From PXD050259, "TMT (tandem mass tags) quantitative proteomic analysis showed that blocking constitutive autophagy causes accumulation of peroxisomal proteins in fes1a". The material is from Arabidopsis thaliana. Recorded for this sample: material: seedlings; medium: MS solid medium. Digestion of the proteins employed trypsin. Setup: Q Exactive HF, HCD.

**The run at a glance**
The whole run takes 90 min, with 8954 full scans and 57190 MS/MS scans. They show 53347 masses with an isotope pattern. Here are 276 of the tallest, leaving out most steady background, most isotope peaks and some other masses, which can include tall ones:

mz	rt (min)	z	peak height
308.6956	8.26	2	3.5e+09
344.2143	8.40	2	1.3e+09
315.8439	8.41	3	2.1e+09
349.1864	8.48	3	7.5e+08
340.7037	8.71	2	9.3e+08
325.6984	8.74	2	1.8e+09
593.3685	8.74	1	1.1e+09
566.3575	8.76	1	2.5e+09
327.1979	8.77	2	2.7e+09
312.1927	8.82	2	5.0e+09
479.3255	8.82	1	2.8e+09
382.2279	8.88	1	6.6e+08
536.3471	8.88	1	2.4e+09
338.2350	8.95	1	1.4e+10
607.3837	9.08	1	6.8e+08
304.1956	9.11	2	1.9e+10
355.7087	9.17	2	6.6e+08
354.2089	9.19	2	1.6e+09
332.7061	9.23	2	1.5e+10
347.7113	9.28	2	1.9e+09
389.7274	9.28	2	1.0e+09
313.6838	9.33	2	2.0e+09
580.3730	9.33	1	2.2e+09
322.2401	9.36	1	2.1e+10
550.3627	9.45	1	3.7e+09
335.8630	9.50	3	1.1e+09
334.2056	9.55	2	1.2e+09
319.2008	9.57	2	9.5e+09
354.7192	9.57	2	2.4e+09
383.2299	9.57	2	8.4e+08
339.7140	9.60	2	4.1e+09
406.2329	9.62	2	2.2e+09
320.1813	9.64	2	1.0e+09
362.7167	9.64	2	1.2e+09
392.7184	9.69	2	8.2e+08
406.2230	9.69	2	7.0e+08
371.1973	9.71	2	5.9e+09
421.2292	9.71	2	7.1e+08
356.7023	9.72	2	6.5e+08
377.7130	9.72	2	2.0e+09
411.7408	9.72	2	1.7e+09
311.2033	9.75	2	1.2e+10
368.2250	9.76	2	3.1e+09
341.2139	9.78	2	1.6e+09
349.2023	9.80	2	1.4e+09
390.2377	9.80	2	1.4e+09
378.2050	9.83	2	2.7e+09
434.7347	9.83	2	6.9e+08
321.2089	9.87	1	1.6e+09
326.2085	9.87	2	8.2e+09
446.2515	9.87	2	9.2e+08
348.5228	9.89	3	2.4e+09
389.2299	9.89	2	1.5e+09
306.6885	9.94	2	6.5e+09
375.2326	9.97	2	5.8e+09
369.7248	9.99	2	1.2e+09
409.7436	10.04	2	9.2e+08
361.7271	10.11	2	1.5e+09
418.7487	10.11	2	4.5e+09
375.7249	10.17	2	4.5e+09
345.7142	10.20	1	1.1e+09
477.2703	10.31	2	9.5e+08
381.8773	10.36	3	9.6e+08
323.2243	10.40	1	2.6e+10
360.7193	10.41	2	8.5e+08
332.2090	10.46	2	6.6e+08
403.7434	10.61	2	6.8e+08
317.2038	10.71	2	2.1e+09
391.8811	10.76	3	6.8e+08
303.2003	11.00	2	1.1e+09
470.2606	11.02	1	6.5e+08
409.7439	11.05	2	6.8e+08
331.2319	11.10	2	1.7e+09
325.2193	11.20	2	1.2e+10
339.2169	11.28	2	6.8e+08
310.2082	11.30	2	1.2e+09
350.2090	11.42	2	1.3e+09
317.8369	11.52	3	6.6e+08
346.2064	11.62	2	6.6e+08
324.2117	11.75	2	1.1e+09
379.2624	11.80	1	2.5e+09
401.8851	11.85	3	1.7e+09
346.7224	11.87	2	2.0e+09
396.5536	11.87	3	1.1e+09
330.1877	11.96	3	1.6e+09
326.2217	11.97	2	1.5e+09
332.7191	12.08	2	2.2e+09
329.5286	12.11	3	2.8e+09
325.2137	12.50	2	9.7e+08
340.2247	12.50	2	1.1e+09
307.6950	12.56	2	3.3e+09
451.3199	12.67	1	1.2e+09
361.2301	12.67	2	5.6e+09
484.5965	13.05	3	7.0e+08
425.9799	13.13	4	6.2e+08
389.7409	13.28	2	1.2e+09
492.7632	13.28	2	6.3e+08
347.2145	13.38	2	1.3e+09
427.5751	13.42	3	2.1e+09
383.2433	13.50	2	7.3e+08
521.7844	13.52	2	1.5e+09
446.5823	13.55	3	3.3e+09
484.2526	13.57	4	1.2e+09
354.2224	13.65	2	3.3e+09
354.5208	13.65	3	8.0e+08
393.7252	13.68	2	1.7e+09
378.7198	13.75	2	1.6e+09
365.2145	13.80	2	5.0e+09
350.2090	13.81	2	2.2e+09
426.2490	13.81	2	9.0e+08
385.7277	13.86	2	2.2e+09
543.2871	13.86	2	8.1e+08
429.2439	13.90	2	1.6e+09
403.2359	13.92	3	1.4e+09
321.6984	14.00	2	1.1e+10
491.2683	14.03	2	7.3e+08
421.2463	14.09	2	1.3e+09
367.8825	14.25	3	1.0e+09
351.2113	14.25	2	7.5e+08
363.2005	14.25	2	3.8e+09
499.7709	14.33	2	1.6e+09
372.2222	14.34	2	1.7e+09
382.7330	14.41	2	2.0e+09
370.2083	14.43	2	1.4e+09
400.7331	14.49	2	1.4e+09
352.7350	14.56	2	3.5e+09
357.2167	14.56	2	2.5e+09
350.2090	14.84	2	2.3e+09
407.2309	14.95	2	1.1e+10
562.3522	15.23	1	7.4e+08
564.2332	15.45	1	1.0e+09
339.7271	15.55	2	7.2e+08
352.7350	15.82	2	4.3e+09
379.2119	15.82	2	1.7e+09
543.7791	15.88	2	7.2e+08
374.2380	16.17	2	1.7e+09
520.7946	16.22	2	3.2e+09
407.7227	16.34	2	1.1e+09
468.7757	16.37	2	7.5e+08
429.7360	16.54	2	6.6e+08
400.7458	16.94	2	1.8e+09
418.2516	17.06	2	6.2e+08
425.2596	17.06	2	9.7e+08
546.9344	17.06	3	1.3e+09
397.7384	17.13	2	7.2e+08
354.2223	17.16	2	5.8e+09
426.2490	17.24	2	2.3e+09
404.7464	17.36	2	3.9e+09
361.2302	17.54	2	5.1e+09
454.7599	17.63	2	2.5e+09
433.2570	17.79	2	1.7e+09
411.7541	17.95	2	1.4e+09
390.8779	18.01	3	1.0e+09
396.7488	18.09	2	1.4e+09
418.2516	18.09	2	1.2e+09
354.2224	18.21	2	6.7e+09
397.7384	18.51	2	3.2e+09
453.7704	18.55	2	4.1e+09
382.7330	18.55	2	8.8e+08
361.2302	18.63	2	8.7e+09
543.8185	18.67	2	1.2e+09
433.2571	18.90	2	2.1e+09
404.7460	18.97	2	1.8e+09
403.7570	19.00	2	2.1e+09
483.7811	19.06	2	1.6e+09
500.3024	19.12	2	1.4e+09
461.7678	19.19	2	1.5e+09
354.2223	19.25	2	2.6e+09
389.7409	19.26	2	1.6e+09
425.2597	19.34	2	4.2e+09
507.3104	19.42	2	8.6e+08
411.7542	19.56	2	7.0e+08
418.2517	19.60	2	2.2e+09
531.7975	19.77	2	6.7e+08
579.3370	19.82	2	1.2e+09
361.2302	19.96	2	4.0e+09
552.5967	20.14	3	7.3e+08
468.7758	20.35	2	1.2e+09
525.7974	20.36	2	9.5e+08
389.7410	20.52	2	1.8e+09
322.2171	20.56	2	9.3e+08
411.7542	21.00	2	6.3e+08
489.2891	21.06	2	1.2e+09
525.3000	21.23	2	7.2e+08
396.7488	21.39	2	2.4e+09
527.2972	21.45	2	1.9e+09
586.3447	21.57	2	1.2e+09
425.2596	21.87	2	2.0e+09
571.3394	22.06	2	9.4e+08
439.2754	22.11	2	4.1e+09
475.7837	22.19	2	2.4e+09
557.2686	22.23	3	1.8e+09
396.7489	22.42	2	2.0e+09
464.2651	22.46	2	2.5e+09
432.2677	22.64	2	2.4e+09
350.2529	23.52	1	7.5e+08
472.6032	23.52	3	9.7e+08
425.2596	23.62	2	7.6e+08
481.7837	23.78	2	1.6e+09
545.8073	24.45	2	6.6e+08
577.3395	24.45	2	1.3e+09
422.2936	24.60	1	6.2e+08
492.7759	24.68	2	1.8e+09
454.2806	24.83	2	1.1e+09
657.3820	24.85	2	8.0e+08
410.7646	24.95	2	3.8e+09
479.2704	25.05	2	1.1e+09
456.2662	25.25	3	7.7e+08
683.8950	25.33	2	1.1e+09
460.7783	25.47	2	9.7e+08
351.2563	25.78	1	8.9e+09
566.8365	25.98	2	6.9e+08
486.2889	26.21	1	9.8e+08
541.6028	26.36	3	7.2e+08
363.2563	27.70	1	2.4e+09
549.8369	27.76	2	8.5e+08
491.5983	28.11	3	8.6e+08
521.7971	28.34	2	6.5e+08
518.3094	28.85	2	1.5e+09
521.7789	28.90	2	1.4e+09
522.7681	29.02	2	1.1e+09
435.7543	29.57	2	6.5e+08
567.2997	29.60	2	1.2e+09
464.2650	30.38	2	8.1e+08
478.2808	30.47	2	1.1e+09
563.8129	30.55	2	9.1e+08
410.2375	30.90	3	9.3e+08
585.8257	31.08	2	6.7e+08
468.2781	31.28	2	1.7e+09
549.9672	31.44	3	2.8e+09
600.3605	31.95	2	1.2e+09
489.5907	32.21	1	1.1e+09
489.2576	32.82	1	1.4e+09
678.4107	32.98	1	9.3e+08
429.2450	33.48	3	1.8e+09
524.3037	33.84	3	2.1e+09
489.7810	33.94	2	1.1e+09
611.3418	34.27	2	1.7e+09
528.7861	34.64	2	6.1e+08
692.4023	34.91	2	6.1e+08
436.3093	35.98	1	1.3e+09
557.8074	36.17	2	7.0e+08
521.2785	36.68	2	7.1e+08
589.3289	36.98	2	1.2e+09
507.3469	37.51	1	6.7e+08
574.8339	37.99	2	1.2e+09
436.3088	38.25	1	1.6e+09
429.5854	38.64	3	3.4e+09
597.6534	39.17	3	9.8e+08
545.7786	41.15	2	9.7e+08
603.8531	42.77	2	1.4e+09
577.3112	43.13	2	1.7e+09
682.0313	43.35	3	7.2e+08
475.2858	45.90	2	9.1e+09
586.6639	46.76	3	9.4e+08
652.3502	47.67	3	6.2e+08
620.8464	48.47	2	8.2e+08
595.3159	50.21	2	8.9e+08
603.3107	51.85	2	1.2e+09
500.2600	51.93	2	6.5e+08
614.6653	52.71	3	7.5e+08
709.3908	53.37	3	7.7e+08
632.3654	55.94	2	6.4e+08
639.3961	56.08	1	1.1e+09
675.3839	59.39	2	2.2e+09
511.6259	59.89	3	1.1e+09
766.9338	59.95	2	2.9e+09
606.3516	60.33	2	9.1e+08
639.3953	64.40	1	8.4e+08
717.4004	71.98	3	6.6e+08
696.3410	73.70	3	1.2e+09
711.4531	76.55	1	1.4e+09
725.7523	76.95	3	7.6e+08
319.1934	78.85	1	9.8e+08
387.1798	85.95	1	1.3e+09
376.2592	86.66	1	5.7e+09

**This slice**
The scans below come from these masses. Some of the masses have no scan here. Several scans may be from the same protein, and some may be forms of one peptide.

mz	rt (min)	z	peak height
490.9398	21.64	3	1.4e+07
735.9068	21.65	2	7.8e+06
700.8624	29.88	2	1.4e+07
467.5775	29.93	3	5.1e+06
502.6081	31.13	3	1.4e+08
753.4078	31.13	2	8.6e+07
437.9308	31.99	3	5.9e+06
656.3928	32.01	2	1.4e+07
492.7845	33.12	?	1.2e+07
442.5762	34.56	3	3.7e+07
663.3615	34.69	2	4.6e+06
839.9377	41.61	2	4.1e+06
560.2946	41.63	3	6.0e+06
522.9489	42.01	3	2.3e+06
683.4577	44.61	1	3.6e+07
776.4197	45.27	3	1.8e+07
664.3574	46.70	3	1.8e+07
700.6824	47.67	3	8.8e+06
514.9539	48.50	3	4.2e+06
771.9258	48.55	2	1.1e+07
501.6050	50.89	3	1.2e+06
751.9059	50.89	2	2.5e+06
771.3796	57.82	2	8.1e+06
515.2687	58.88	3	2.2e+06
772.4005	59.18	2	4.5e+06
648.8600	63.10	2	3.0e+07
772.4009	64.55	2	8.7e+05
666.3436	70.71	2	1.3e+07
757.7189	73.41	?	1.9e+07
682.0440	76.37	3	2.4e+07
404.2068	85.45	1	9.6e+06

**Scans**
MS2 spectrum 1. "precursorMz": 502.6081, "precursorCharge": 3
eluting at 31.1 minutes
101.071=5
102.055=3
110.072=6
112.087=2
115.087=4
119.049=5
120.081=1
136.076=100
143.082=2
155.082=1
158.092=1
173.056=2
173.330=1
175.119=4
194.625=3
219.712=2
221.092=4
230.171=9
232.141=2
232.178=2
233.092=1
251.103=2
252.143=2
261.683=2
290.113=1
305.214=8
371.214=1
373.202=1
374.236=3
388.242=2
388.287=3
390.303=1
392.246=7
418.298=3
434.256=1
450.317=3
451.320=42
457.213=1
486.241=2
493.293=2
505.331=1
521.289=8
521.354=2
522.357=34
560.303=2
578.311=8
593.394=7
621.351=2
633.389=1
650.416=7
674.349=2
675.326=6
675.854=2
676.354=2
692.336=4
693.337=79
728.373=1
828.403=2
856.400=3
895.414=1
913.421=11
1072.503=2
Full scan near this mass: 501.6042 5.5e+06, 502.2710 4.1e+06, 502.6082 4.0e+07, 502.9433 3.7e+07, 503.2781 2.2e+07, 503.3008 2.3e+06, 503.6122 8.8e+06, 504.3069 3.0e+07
Peak identities: imm. Y = 136.08, b4 = 693.34, y1 = 451.32, y2 = 522.36, b6 = 913.42, b3 = 578.31, b2 = 521.29, cleaved tag = 305.21, y4 = 650.42, b1 = 392.25, y3 = 593.39, b4-H2O = 675.33, int. YG = 221.09, int. AA-CO = 115.09, b5 = 856.40, imm. E = 102.06, int. GD = 173.06, b3-H2O = 560.30, y2^2 = 261.68, int. AA = 143.08, a5 = 828.40, a2 = 493.29, b6-H2O = 895.41, y2-NH3 = 505.33, y4-NH3 = 633.39
Possible peptides:
- [+304.2071]-SEGDYGAAK[+304.2071] (confident, 99%)
From: Small ribosomal subunit protein uS5c (rps5, P93014)

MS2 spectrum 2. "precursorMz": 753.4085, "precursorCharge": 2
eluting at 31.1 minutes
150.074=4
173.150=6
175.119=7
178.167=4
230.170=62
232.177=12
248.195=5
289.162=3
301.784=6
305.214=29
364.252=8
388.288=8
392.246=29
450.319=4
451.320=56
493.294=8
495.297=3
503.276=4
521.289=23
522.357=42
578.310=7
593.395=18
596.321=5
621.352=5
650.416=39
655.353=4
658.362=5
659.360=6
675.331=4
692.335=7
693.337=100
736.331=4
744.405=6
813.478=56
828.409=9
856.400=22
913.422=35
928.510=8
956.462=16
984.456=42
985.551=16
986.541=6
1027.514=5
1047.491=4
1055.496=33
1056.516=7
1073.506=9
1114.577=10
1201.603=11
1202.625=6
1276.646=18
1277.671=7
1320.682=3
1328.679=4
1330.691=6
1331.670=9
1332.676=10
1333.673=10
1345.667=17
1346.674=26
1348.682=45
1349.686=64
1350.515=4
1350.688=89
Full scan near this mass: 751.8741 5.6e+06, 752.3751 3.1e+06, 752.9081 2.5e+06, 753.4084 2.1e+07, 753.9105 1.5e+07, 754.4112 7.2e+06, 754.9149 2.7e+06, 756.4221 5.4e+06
The same neutral mass as scan 1, at another charge and at about the same time. Recurring here: that scan's b3, b4, b5, b6, y1, y2, y3 and y4.
Peak identities: b4 = 693.34, y1 = 451.32, y5 = 813.48, b7 = 984.46, y2 = 522.36, y4 = 650.42, b6 = 913.42, b8 = 1055.50, cleaved tag = 305.21, b1 = 392.25, b2 = 521.29, b5 = 856.40, y3 = 593.40, a7 = 956.46, y8 = 1114.58, a5 = 828.41, y6 = 928.51, a2 = 493.29, a1 = 364.25, b3 = 578.31, p-H2O^2 = 744.41, b4-H2O = 675.33, b2-H2O = 503.28
Possible peptides:
- [+304.2071]-SEGDYGAAK[+304.2071] (confident, 99%)
From: Small ribosomal subunit protein uS5c (rps5, P93014)

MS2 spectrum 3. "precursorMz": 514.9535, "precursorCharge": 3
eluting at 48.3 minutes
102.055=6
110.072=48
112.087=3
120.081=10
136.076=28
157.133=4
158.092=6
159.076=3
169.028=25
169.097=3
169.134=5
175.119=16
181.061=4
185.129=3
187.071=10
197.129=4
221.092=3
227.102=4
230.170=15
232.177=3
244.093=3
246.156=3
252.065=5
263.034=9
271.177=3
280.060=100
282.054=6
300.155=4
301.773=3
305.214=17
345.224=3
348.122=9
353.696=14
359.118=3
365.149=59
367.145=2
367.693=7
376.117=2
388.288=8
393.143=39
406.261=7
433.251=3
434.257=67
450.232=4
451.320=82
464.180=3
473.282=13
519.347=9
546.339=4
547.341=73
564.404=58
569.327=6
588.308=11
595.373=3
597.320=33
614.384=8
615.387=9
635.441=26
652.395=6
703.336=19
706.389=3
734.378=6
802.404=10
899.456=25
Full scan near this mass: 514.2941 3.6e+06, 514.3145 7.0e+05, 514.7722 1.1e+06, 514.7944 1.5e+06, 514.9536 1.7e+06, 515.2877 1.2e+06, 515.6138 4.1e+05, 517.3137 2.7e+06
Peak identities: b2 = 547.34, b1 = 434.26, y8 = 899.46, y6 = 703.34, cleaved tag = 305.21, y1 = 175.12, y4 = 473.28, y5 = 588.31, y7 = 802.40, a2 = 519.35, a1 = 406.26, y1-NH3 = 158.09, imm. E = 102.06, y8^2 = 450.23, imm. R-NH3 = 112.09, int. DDQ = 359.12, y2 = 246.16, y3 = 345.22
Possible peptides:
- [+304.2071]-ELPPVDDQVAR (confident, 99%)
From: 4-hydroxy-3-methylbut-2-en-1-yl diphosphate synthase (ferredoxin), chloroplastic (ISPG, F4K0E8)

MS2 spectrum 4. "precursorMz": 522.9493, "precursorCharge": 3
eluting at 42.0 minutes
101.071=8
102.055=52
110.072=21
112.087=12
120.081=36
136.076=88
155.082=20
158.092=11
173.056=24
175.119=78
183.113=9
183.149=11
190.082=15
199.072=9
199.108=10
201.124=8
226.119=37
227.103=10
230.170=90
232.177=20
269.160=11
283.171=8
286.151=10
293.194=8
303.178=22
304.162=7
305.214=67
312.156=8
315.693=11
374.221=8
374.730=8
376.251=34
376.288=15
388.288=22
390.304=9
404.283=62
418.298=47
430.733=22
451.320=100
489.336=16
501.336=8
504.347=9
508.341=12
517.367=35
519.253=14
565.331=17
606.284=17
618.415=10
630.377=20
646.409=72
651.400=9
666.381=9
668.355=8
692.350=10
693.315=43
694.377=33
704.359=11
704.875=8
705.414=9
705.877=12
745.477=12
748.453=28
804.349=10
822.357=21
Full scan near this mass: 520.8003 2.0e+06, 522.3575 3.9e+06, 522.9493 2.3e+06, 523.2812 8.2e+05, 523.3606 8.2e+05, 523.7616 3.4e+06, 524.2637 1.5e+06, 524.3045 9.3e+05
Peak identities: y1 = 175.12, b3 = 646.41, cleaved tag = 305.21, b1 = 404.28, imm. E = 102.06, y6 = 693.32, b2 = 517.37, y2 = 303.18, y7 = 822.36, y5 = 606.28, a1 = 376.29, y4 = 519.25, imm. R-NH3 = 112.09, b4 = 745.48, y1-NH3 = 158.09, y2-NH3 = 286.15, a3 = 618.42, y7-H2O = 804.35, imm. Q = 101.07
Possible peptides:
- [+304.2071]-VIEVESSSEQR (confident, 99%)
From: Probable pectin methyltransferase QUA2 (QUA2, Q9C9Q8)

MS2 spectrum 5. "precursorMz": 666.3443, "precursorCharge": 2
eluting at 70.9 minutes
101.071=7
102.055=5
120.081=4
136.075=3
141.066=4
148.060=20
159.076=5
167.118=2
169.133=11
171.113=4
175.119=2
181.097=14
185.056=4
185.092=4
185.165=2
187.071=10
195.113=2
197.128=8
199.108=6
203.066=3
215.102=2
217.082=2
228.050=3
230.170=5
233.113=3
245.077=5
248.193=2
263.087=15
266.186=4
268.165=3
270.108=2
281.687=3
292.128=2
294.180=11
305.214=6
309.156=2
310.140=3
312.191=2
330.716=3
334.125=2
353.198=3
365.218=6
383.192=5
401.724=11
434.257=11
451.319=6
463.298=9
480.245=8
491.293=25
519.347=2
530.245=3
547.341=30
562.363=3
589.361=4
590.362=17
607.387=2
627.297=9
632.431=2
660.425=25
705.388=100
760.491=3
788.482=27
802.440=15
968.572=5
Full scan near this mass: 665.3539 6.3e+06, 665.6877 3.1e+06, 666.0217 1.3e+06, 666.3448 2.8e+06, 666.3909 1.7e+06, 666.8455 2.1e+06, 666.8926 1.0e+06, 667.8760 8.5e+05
Peak identities: b3 = 705.39, b1 = 491.29, y1 = 148.06, b2 = 590.36, y2 = 263.09, b4 = 802.44, int. PV-CO = 169.13, int. PPV = 294.18, int. AD = 187.07, a1 = 463.30, y6 = 627.30, int. PPVAD = 480.25, int. PV = 197.13, cleaved tag = 305.21, int. PPVA = 365.22, int. PVAD = 383.19, imm. E = 102.06, y2-H2O = 245.08, int. AD-CO = 159.08, int. VA = 171.11, int. PVA = 268.17, a2 = 562.36, y5 = 530.25, int. DPP = 310.14, int. PP = 195.11, y3 = 334.13, int. VD = 215.10, int. PP-CO = 167.12
Possible peptides:
- [+304.2071]-WVDPPVADE (confident, 99%)
From: 4-hydroxy-3-methylbut-2-en-1-yl diphosphate synthase (ferredoxin), chloroplastic (ISPG, F4K0E8)

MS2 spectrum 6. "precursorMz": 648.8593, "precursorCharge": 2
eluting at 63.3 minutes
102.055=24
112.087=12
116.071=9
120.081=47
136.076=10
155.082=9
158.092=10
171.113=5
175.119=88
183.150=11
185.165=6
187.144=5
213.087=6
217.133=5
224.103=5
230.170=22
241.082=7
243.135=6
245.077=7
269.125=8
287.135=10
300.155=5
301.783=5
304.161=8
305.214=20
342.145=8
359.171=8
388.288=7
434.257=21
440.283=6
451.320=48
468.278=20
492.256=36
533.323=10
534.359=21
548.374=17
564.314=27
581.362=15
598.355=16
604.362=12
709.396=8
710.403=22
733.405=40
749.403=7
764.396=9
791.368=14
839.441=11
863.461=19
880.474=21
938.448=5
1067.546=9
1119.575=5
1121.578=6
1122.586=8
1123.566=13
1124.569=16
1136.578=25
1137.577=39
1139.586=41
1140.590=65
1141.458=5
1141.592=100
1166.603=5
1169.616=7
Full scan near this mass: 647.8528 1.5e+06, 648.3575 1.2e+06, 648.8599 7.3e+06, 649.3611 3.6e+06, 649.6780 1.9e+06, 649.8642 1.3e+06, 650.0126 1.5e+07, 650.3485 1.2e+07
Peak identities: y1 = 175.12, imm. F = 120.08, b4 = 733.41, y4 = 564.31, imm. E = 102.06, b1 = 434.26, b5 = 880.47, cleaved tag = 305.21, y7 = 863.46, b3 = 604.36, imm. R-NH3 = 112.09, b2 = 533.32, y2-NH3 = 287.14, y1-NH3 = 158.09, y6 = 764.40, y2 = 304.16, int. VAE = 300.16
Possible peptides:
- [+304.2071]-EVAEFIER (confident, 99%)
From: Glutamate--glyoxylate aminotransferase 2 (GGAT2, Q9S7E9)

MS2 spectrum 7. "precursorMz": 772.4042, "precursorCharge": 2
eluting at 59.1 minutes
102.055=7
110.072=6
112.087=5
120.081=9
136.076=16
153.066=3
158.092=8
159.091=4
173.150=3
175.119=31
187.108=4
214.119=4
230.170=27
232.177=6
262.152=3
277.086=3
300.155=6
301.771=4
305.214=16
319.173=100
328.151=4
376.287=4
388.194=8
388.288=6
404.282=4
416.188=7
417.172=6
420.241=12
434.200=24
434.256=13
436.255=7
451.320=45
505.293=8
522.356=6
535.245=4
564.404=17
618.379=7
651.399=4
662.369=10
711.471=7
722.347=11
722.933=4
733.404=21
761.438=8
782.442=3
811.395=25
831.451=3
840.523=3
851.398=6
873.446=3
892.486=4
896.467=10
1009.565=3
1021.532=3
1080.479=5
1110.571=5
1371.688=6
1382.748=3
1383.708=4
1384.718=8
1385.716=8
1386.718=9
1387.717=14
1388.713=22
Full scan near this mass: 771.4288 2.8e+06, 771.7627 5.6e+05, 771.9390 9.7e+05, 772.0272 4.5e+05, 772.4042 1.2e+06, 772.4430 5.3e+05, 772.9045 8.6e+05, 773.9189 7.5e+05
Peak identities: y3 = 319.17, y1 = 175.12, y7 = 811.40, y4 = 434.20, b4 = 733.40, imm. Y = 136.08, cleaved tag = 305.21, b1 = 434.26, b5 = 896.47, y1-NH3 = 158.09, b2 = 505.29, y4-H2O = 416.19, imm. E = 102.06, b3 = 618.38, int. ALD = 300.16, y4-NH3 = 417.17, imm. R-NH3 = 112.09, y5 = 535.25, y2 = 262.15, b6 = 1009.57
Possible peptides:
- [+304.2071]-EALDYITN[+0.9840]GSR (confident, 99%)
From: Probable phosphoinositide phosphatase SAC9 (SAC9, Q7XZU0)

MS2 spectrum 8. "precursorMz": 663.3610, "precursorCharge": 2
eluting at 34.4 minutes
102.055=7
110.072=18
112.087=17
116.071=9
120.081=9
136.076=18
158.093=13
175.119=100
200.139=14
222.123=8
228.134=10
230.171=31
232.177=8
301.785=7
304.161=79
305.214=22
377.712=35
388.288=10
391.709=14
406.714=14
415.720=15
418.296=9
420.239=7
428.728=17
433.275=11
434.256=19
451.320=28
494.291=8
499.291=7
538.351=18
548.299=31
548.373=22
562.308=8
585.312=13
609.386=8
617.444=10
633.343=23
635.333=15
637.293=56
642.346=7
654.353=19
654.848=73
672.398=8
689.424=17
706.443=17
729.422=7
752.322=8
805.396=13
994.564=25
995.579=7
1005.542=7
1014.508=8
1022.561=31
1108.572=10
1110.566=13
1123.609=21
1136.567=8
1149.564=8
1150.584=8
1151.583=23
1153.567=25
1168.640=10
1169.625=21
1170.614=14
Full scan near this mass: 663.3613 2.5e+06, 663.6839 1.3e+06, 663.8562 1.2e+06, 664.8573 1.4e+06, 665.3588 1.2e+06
Peak identities: y1 = 175.12, y2 = 304.16, p-NH3^2 = 654.85, y5 = 637.29, b6 = 1022.56, a6 = 994.56, b7 = 1151.58, cleaved tag = 305.21, a7 = 1123.61, p-H2O^2 = 654.35, imm. R-NH3 = 112.09, b3 = 689.42, y1-NH3 = 158.09, imm. F = 120.08, b1 = 418.30, y6 = 752.32, b3-NH3 = 672.40, b4-NH3 = 729.42, imm. E = 102.06, b6-NH3 = 1005.54
Possible peptides:
- [+304.2071]-IRDGFEER (probable, 95%)
From: Small ribosomal subunit protein uS5c (rps5, P93014)

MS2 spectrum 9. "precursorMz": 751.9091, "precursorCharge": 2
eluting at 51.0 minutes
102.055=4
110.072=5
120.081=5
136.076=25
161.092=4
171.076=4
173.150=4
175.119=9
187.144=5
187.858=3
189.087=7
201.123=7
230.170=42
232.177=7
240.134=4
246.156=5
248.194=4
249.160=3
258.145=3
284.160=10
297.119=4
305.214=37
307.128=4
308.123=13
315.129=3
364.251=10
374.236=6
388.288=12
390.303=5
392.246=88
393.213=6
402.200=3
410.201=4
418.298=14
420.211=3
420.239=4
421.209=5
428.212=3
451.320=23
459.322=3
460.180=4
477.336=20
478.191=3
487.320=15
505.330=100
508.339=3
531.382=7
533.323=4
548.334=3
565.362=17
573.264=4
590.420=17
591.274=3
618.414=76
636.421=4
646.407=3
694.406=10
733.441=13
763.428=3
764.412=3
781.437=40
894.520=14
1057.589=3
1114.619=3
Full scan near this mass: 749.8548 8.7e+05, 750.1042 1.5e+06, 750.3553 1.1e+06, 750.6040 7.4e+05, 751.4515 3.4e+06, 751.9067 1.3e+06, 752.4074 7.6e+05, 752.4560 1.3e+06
Peak identities: y4 = 781.44, cleaved tag = 305.21, imm. Y = 136.08, y1 = 451.32, y2 = 565.36, y5 = 894.52, int. SGY = 308.12, y3 = 694.41, b3-H2O = 284.16, b2 = 189.09, int. ISGY = 421.21, b2-H2O = 171.08, imm. E = 102.06, a2 = 161.09, int. ISG-H2O = 240.13, y4-NH3 = 764.41, b6-H2O = 591.27, int. ISG = 258.15, y2-NH3 = 548.33, y4-H2O = 763.43, b5-H2O = 428.21, y6 = 1057.59
Possible peptides:
- STISGYISENK[+304.2071] (confident, 99%)
From: hypothetical protein (AT9943_LOCUS164, A0A7G2DN53)

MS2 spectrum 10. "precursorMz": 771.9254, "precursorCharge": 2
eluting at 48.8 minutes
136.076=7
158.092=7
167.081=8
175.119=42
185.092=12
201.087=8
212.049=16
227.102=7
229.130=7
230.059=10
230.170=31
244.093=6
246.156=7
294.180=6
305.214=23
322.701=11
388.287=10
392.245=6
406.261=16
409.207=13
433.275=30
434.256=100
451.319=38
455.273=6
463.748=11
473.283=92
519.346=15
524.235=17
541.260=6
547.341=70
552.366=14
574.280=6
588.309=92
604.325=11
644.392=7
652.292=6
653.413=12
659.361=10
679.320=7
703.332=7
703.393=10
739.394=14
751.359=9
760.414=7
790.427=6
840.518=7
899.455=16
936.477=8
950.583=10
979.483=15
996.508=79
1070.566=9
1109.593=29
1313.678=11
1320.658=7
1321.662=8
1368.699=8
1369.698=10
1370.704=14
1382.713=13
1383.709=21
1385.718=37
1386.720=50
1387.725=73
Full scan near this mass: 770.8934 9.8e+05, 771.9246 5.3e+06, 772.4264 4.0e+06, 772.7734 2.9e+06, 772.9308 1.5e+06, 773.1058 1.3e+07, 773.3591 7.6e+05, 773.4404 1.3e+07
The same neutral mass as scan 3, in a different charge state and at about the same time. The peaks in common include that scan's b1, b2, y1, y2, y4, y5, y6 and y8.
Peak identities: b1 = 434.26, y5 = 588.31, y4 = 473.28, y9 = 996.51, b2 = 547.34, y1 = 175.12, y10 = 1109.59, cleaved tag = 305.21, int. PPVDD = 524.24, y8 = 899.46, a1 = 406.26, a2 = 519.35, y9-NH3 = 979.48, int. PPVD = 409.21, b7 = 1070.57, y2-NH3 = 229.13, b5 = 840.52, b3 = 644.39, y2 = 246.16, y6 = 703.33, y1-NH3 = 158.09, int. PPV = 294.18, int. DQ = 244.09, y4-H2O = 455.27, int. PPVDDQ = 652.29
Possible peptides:
- [+304.2071]-ELPPVDDQVAR (confident, 99%)
From: 4-hydroxy-3-methylbut-2-en-1-yl diphosphate synthase (ferredoxin), chloroplastic (ISPG, F4K0E8)

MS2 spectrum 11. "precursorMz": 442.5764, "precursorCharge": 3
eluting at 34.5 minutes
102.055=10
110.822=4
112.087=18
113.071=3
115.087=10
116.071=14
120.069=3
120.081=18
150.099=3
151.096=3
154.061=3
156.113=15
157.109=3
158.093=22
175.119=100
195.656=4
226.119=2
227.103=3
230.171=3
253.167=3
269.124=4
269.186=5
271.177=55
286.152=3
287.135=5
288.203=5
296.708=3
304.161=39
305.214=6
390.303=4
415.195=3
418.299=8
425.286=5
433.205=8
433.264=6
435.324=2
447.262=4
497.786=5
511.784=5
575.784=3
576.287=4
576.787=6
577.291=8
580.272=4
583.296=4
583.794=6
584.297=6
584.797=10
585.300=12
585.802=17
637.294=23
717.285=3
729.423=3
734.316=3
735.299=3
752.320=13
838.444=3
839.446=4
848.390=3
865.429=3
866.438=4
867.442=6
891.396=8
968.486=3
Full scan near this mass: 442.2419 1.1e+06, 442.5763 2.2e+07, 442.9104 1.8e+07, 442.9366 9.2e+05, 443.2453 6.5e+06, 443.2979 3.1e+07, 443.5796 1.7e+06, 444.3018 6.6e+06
The same neutral mass as scan 8, in a different charge state and at about the same time. The peaks in common include that scan's b1, y1, y2, y5 and y6.
Peak identities: y1 = 175.12, y2 = 304.16, y5 = 637.29, y1-NH3 = 158.09, imm. F = 120.08, imm. R-NH3 = 112.09, y6 = 752.32, imm. E = 102.06, y7-NH3 = 891.40, b1 = 418.30, y3 = 433.21, cleaved tag = 305.21, b6^2 = 511.78, y2-NH3 = 287.14, b5^2 = 447.26, y4 = 580.27, a1 = 390.30, y1-H2O = 157.11, b4-NH3 = 729.42, y6-NH3 = 735.30, y3-H2O = 415.20, y6-H2O = 734.32, y2-H2O = 286.15
Possible peptides:
- [+304.2071]-IRDGFEER (confident, 99%)
From: Small ribosomal subunit protein uS5c (rps5, P93014)

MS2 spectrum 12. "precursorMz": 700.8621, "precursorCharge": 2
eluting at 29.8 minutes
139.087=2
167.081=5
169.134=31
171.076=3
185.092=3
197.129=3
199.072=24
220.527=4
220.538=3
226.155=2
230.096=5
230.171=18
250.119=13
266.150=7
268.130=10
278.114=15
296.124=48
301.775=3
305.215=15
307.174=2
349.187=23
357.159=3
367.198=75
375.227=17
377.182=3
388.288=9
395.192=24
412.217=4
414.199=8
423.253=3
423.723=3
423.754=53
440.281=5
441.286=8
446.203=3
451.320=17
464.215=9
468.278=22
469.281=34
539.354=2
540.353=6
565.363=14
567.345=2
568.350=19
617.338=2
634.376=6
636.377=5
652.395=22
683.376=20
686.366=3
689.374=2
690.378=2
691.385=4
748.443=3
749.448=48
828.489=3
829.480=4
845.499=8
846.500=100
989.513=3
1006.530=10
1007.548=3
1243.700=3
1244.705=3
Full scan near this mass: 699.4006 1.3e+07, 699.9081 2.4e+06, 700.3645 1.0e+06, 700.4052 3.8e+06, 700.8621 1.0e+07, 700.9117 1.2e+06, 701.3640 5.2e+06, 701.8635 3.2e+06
Peak identities: y6 = 846.50, y6^2 = 423.75, y5 = 749.45, y4 = 652.40, y1 = 451.32, y5^2 = 375.23, cleaved tag = 305.22, y6-NH3 = 829.48, y6-H2O = 828.49
Possible peptides:
- [+42.0106]-M[+15.9949]DLHPPGGSK[+304.2071] (probable, 90%)
From: Probable phosphoinositide phosphatase SAC9 (SAC9, Q7XZU0)

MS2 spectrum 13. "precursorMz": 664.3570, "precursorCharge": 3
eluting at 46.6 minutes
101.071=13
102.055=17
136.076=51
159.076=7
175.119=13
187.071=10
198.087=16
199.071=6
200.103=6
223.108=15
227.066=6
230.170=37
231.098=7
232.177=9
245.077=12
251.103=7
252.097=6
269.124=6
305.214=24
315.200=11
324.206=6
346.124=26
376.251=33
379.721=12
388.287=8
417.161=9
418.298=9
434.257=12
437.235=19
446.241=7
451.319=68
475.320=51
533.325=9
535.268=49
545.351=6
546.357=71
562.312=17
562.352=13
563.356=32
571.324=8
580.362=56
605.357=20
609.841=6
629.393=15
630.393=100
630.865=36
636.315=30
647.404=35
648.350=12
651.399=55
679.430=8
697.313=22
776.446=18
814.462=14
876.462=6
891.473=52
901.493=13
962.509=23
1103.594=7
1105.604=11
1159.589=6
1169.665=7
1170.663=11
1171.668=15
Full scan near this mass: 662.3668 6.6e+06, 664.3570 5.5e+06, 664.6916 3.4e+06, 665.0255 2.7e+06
Peak identities: b3 = 546.36, y1 = 451.32, y2 = 580.36, y3 = 651.40, b6 = 891.47, imm. Y = 136.08, b2 = 475.32, b4 = 647.40, b1 = 376.25, int. TED = 346.12, cleaved tag = 305.21, b7 = 962.51, b5 = 776.45, imm. E = 102.06, int. SY-CO = 223.11, b4-H2O = 629.39, y4 = 814.46, y5 = 901.49, imm. Q = 101.07, y2-H2O = 562.35, int. ED = 245.08, int. DA = 187.07, int. ATED = 417.16, int. DA-CO = 159.08, int. TE = 231.10, int. SY = 251.10, b9-H2O = 1159.59, int. AQ = 200.10, int. ED-H2O = 227.07
Possible peptides:
- [+304.2071]-AVATEDAQSYAEK[+304.2071] (confident, 99%)
From: Ras-related protein RABA2a (RABA2A, O04486)

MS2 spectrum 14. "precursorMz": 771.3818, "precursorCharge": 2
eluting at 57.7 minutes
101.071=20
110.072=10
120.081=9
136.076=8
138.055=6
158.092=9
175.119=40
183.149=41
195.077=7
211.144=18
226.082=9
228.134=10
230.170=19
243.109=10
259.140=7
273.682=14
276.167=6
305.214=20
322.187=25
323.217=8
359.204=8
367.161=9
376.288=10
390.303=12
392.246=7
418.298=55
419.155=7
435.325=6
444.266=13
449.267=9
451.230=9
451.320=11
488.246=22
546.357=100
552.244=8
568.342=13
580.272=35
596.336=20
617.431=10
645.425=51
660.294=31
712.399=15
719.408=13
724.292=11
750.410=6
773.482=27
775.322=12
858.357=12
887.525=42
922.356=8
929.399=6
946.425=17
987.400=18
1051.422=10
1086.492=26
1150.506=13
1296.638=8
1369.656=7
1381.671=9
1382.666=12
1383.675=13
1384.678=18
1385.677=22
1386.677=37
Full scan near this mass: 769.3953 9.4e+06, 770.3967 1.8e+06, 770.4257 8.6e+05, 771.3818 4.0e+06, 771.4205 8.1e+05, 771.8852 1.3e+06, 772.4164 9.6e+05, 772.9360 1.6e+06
Peak identities: y1 = 175.12, y4 = 580.27, y2 = 322.19, b3 = 596.34, cleaved tag = 305.21, y8 = 946.43, a3 = 568.34, y10 = 1150.51, y6-NH3 = 775.32, y1-NH3 = 158.09, int. PGPD = 367.16, b2 = 449.27, y3 = 451.23, imm. F = 120.08, b1 = 392.25, y8-NH3 = 929.40, b5 = 750.41
Possible peptides:
- [+304.2071]-SGFPGPDEEFR (confident, 99%)
From: Uncharacterized methyltransferase At2g41040, chloroplastic (At2g41040, Q0WPT7)
Likely interfering peptide: [+304.2071]-IQVQNPIVEM[+15.9949]DGDEM[+15.9949]TR (3+), giving y2 = 276.17, b2 = 546.36, y4 = 552.24, b3 = 645.43, y6 = 724.29, b4 = 773.48, b5 = 887.53

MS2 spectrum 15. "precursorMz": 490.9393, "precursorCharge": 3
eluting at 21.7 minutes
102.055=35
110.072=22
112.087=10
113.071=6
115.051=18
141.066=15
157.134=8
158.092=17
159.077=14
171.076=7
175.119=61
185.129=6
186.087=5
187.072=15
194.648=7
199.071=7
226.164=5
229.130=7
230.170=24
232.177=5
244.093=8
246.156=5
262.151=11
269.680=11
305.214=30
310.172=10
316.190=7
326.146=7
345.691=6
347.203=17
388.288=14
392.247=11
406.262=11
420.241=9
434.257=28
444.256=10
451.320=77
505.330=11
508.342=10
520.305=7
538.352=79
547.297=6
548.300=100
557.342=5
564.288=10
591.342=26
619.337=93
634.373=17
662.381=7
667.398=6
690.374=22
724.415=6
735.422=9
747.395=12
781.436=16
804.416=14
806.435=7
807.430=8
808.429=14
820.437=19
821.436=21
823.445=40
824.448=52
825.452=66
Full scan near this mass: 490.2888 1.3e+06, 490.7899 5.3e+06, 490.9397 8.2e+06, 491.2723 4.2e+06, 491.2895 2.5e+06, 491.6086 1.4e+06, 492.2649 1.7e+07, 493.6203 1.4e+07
Peak identities: b2 = 548.30, b3 = 619.34, y2 = 538.35, y1 = 451.32, imm. E = 102.06, cleaved tag = 305.21, b1 = 434.26, a3 = 591.34, b4 = 690.37, int. GG = 115.05, int. NA-CO = 158.09, y5 = 781.44, int. GE = 187.07, b6 = 804.42, int. GE-CO = 159.08, b5 = 747.40, a1 = 406.26, y2^2 = 269.68, int. GGE = 244.09, a2 = 520.31, a4 = 662.38, y4 = 724.42, y3 = 667.40, int. NA = 186.09, y1^2 = 226.16
Possible peptides:
- [+304.2071]-ENAAGGESK[+304.2071] (confident, 99%)
From: Uncharacterized protein (C24_LOCUS8809, A0A5S9X1G7)

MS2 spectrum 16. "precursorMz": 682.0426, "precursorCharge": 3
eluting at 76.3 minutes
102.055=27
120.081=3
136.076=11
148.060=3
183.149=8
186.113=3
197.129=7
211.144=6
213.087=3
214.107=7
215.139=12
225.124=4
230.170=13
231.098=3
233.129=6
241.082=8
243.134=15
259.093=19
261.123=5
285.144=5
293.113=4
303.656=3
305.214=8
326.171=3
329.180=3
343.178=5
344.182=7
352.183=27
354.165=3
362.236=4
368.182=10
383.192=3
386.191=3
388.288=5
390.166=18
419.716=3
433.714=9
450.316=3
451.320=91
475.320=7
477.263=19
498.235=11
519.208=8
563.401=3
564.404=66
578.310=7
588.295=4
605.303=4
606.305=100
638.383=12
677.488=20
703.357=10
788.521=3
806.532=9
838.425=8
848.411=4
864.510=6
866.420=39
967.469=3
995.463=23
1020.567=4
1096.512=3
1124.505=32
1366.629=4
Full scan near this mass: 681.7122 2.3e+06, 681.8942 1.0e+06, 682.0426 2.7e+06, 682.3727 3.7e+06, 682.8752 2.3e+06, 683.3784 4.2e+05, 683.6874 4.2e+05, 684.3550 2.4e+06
Peak identities: b3 = 606.31, y1 = 451.32, y2 = 564.40, b5 = 866.42, b7 = 1124.51, imm. E = 102.06, b6 = 995.46, y3 = 677.49, int. EE = 259.09, b2 = 477.26, int. EPY = 390.17, int. EL = 243.13, int. EL-CO = 215.14, imm. Y = 136.08, b4 = 703.36, y4 = 806.53, cleaved tag = 305.21, int. EE-H2O = 241.08, int. EPYE = 519.21, a5 = 838.43, a3 = 578.31, int. PY-CO = 233.13, int. PY = 261.12, int. YE = 293.11, int. EL-H2O = 225.12, b1 = 362.24, b3-H2O = 588.30, b9 = 1366.63, b5-H2O = 848.41, a7 = 1096.51, a6 = 967.47, int. EE-CO = 231.10, y4-H2O = 788.52
Possible peptides:
- [+304.2071]-GDEPYEELEILK[+304.2071] selected as M+1 (confident, 99%)
From: 4-hydroxy-3-methylbut-2-en-1-yl diphosphate synthase (ferredoxin), chloroplastic (ISPG, F4K0E8)

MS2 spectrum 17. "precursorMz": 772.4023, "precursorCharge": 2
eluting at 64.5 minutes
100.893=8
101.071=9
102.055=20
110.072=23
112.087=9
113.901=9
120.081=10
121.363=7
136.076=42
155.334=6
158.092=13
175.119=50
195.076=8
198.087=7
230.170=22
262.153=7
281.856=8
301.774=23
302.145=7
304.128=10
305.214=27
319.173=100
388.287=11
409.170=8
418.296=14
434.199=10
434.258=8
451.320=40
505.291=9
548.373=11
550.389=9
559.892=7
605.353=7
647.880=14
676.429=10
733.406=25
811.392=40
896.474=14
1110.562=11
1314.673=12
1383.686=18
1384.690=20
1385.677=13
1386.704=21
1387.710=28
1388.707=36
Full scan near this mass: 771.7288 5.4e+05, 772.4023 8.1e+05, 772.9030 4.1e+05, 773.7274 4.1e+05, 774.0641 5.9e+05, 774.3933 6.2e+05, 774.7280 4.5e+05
The same precursor as scan 7, but 5 min later. The peaks in common include scan 7's b2, b4, b5, y1, y2, y3, y4 and y7.
Peak identities: y3 = 319.17, y1 = 175.12, imm. Y = 136.08, y7 = 811.39, cleaved tag = 305.21, b4 = 733.41, imm. E = 102.06, b5 = 896.47, y1-NH3 = 158.09, y10 = 1110.56, y4 = 434.20, imm. R-NH3 = 112.09, b2 = 505.29, b1 = 434.26, y3-NH3 = 302.15, y2 = 262.15
Possible peptides:
- [+304.2071]-EALDYITN[+0.9840]GSR (confident, 99%)
From: Probable phosphoinositide phosphatase SAC9 (SAC9, Q7XZU0)

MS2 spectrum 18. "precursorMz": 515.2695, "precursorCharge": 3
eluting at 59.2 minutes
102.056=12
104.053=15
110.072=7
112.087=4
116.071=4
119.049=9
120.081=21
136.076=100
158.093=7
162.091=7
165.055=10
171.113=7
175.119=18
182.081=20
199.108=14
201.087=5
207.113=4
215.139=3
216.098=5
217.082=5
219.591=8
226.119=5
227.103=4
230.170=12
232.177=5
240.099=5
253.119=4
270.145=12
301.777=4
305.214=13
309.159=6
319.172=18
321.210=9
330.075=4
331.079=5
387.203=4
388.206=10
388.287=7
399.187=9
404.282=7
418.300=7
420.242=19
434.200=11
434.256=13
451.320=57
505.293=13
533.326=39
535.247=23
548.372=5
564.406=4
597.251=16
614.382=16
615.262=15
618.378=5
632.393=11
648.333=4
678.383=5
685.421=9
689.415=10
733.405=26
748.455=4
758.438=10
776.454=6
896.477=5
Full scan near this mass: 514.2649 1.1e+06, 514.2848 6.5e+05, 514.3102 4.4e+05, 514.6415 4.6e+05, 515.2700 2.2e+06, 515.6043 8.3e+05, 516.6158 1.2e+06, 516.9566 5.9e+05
The same neutral mass as scan 17, at another charge, but 5 min earlier. The peaks in common include that scan's b1, b2, b4, b5, y1, y3 and y4.
Peak identities: imm. Y = 136.08, b4 = 733.41, y5 = 535.25, y1 = 175.12, y3 = 319.17, b2 = 505.29, b1 = 434.26, cleaved tag = 305.21, imm. E = 102.06, y4 = 434.20, y1-NH3 = 158.09, b3 = 618.38, b5 = 896.48, imm. R-NH3 = 112.09, y6 = 648.33
Possible peptides:
- [+304.2071]-EALDYITN[+0.9840]GSR (confident, 99%)
From: Probable phosphoinositide phosphatase SAC9 (SAC9, Q7XZU0)

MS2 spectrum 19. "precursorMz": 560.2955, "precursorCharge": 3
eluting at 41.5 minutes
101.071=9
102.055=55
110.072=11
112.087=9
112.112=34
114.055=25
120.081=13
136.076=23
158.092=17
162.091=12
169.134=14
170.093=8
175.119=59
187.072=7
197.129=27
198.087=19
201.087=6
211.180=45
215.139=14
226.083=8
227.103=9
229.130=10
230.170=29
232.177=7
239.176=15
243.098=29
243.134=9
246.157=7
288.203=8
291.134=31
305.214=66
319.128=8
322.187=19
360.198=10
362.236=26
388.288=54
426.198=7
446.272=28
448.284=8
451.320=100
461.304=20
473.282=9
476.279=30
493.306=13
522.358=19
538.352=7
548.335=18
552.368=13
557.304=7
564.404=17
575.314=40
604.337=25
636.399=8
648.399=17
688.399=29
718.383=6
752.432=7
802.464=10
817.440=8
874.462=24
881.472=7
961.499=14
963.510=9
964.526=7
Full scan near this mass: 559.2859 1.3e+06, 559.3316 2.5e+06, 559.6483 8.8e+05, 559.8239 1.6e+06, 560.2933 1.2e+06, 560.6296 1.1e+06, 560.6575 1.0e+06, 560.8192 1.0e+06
Peak identities: cleaved tag = 305.21, y1 = 175.12, imm. E = 102.06, y5 = 575.31, b2 = 476.28, y6 = 688.40, y4 = 446.27, b1 = 362.24, b3 = 604.34, y8 = 874.46, y1-NH3 = 158.09, y9 = 961.50, y2-NH3 = 229.13, imm. Q = 101.07, imm. R-NH3 = 112.09, y7 = 817.44, a2 = 448.28, y5-H2O = 557.30, y2 = 246.16, b4 = 718.38
Possible peptides:
- [+304.2071]-GNQNSGEIESLAR (confident, 99%)
From: Cysteine proteinase inhibitor 3 (CYS3, Q41906)

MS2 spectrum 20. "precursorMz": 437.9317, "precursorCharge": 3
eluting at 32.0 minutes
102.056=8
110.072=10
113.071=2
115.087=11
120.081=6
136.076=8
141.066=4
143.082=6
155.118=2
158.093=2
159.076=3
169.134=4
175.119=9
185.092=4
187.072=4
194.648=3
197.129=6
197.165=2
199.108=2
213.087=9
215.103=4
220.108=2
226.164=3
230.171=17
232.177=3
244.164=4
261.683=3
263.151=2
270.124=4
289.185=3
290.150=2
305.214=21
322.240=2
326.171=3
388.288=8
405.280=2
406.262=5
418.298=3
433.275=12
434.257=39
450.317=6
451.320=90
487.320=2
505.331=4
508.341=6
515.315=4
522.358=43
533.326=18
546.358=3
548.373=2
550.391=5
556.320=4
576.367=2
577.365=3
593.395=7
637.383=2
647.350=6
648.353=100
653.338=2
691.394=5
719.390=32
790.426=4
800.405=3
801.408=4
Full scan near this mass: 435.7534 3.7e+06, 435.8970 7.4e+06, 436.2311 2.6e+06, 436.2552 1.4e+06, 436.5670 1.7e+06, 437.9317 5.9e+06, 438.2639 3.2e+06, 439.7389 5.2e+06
Peak identities: b3 = 648.35, y1 = 451.32, y2 = 522.36, b1 = 434.26, b4 = 719.39, cleaved tag = 305.21, b2 = 533.33, int. AA-CO = 115.09, imm. E = 102.06, y3 = 593.40, int. AA = 143.08, a4 = 691.39, a1 = 406.26, int. DA = 187.07, b2-H2O = 515.32, a2 = 505.33, b5 = 790.43, int. VD = 215.10, int. DA-CO = 159.08, y2^2 = 261.68, y1^2 = 226.16, y3-NH3 = 576.37
Possible peptides:
- [+304.2071]-EVDAAAK[+304.2071] (confident, 99%)
From: Uncharacterized protein (C24_LOCUS8809, A0A5S9X1G7)

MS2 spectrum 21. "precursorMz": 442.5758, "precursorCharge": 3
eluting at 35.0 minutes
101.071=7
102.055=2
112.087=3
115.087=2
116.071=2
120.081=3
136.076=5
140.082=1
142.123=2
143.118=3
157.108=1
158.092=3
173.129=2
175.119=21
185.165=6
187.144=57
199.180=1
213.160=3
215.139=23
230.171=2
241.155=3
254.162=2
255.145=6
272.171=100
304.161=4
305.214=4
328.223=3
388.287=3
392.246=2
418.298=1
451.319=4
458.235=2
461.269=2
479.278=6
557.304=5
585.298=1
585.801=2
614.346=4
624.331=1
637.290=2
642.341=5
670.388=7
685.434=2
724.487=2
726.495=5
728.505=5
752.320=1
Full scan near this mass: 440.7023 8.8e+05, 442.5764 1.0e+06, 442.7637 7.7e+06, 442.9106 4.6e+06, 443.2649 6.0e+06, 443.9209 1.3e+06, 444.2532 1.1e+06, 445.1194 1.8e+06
Same precursor as scan 11. Shared peaks include scan 11's b1, y1, y2, y5 and y6.
Peak identities: y1 = 175.12, cleaved tag = 305.21, y2 = 304.16, y1-NH3 = 158.09, imm. R-NH3 = 112.09, imm. F = 120.08, y5 = 637.29, imm. E = 102.06, b1 = 418.30, y6 = 752.32, y1-H2O = 157.11
Possible peptides:
- [+304.2071]-IRDGFEER (probable, 90%)
From: Small ribosomal subunit protein uS5c (rps5, P93014)

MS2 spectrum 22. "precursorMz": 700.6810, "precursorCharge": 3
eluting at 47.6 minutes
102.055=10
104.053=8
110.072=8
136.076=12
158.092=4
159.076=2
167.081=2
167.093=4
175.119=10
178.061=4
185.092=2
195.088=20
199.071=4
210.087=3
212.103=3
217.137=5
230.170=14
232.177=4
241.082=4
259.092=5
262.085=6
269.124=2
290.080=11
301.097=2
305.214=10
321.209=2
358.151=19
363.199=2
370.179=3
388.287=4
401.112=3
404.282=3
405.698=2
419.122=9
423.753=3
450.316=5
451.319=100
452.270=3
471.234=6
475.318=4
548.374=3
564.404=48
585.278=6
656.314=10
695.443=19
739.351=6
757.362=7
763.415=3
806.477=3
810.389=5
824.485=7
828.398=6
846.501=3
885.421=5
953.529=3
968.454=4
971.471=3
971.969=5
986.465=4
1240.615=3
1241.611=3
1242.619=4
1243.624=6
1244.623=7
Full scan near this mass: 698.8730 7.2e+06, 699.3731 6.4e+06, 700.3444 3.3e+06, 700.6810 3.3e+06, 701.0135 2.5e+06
Peak identities: -
Possible peptides: no confident match

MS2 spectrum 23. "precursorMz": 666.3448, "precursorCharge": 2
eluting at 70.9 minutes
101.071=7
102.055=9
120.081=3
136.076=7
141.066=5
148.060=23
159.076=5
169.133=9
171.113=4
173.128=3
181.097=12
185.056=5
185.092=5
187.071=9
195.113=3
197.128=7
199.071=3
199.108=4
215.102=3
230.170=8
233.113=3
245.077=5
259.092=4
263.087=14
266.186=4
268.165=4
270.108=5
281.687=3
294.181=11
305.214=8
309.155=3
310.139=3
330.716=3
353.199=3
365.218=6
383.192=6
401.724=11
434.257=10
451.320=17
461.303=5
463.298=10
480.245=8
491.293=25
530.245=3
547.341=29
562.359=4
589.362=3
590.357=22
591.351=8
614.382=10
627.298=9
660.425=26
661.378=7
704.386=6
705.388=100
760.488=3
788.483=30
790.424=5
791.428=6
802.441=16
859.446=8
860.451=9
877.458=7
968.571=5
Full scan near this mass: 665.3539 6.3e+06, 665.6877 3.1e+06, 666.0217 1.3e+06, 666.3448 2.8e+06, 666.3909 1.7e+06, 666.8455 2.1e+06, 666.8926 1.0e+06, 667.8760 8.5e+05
Same precursor as scan 5 and at about the same time. Recurring here: scan 5's b1, b2, b3, b4, y1, y2, y5 and y6.
Peak identities: b3 = 705.39, b1 = 491.29, y1 = 148.06, b2 = 590.36, b4 = 802.44, y2 = 263.09, int. PPV = 294.18, a1 = 463.30, imm. E = 102.06, y6 = 627.30, int. PPVAD = 480.25, cleaved tag = 305.21, int. PVAD = 383.19, int. PPVA = 365.22, y2-H2O = 245.08, int. PVA = 268.17, y5 = 530.25, int. DPP = 310.14
Possible peptides:
- [+304.2071]-WVDPPVADE (confident, 99%)
From: 4-hydroxy-3-methylbut-2-en-1-yl diphosphate synthase (ferredoxin), chloroplastic (ISPG, F4K0E8)

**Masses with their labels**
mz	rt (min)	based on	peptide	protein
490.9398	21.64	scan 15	[+304.2071]-ENAAGGESK[+304.2071]	Uncharacterized protein (A0A5S9X1G7)
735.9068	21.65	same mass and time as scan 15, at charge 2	[+304.2071]-ENAAGGESK[+304.2071]	Uncharacterized protein (A0A5S9X1G7)
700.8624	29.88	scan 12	[+42.0106]-M[+15.9949]DLHPPGGSK[+304.2071]	SAC9
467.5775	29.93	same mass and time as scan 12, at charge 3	[+42.0106]-M[+15.9949]DLHPPGGSK[+304.2071]	SAC9
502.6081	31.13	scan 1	[+304.2071]-SEGDYGAAK[+304.2071]	rps5
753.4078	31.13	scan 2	[+304.2071]-SEGDYGAAK[+304.2071]	rps5
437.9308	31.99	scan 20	[+304.2071]-EVDAAAK[+304.2071]	Uncharacterized protein (A0A5S9X1G7)
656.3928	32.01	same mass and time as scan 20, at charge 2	[+304.2071]-EVDAAAK[+304.2071]	Uncharacterized protein (A0A5S9X1G7)
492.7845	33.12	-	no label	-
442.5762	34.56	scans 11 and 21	[+304.2071]-IRDGFEER	rps5
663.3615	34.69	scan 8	[+304.2071]-IRDGFEER	rps5
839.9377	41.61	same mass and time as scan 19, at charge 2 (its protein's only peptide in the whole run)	[+304.2071]-GNQNSGEIESLAR	CYS3 (rests on one peptide)
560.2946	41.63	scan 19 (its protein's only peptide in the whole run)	[+304.2071]-GNQNSGEIESLAR	CYS3 (rests on one peptide)
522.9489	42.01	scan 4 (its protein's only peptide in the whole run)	[+304.2071]-VIEVESSSEQR	QUA2 (rests on one peptide)
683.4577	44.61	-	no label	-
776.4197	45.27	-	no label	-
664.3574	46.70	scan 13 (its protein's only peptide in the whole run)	[+304.2071]-AVATEDAQSYAEK[+304.2071]	RABA2A (rests on one peptide)
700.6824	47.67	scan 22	no label	-
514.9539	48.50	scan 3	[+304.2071]-ELPPVDDQVAR	ISPG
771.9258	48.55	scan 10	[+304.2071]-ELPPVDDQVAR	ISPG
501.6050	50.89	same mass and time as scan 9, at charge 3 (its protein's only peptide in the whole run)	STISGYISENK[+304.2071]	hypothetical protein (A0A7G2DN53) (rests on one peptide)
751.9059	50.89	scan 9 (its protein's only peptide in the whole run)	STISGYISENK[+304.2071]	hypothetical protein (A0A7G2DN53) (rests on one peptide)
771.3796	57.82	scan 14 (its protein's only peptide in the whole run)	[+304.2071]-SGFPGPDEEFR	At2g41040 (rests on one peptide)
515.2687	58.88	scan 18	[+304.2071]-EALDYITN[+0.9840]GSR	SAC9
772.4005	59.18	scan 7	[+304.2071]-EALDYITN[+0.9840]GSR	SAC9
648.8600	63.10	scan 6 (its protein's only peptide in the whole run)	[+304.2071]-EVAEFIER	GGAT2 (rests on one peptide)
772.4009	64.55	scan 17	[+304.2071]-EALDYITN[+0.9840]GSR	SAC9
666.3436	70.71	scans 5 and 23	[+304.2071]-WVDPPVADE	ISPG
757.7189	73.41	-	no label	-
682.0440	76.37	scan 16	[+304.2071]-GDEPYEELEILK[+304.2071] selected as M+1	ISPG
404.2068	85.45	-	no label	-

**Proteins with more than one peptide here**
- Scans 1, 2, 8, 11 and 21: 2 peptides of Small ribosomal subunit protein uS5c (rps5, P93014). These scans cover residues 143-150 and 222-230 of its 303 residues.
- Scans 3, 5, 10, 16 and 23: 3 peptides of 4-hydroxy-3-methylbut-2-en-1-yl diphosphate synthase (ferredoxin), chloroplastic (ISPG, F4K0E8). These scans cover residues 456-466, 523-534 and 733-741 of its 741 residues.
- Scans 7, 12, 17 and 18: 2 peptides of Probable phosphoinositide phosphatase SAC9 (SAC9, Q7XZU0). These scans cover residues 1-10 and 64-74 of its 1630 residues.
- Scans 15 and 20: 2 peptides of Uncharacterized protein (C24_LOCUS8809, A0A5S9X1G7). These scans cover residues 210-218 and 282-288 of its 318 residues.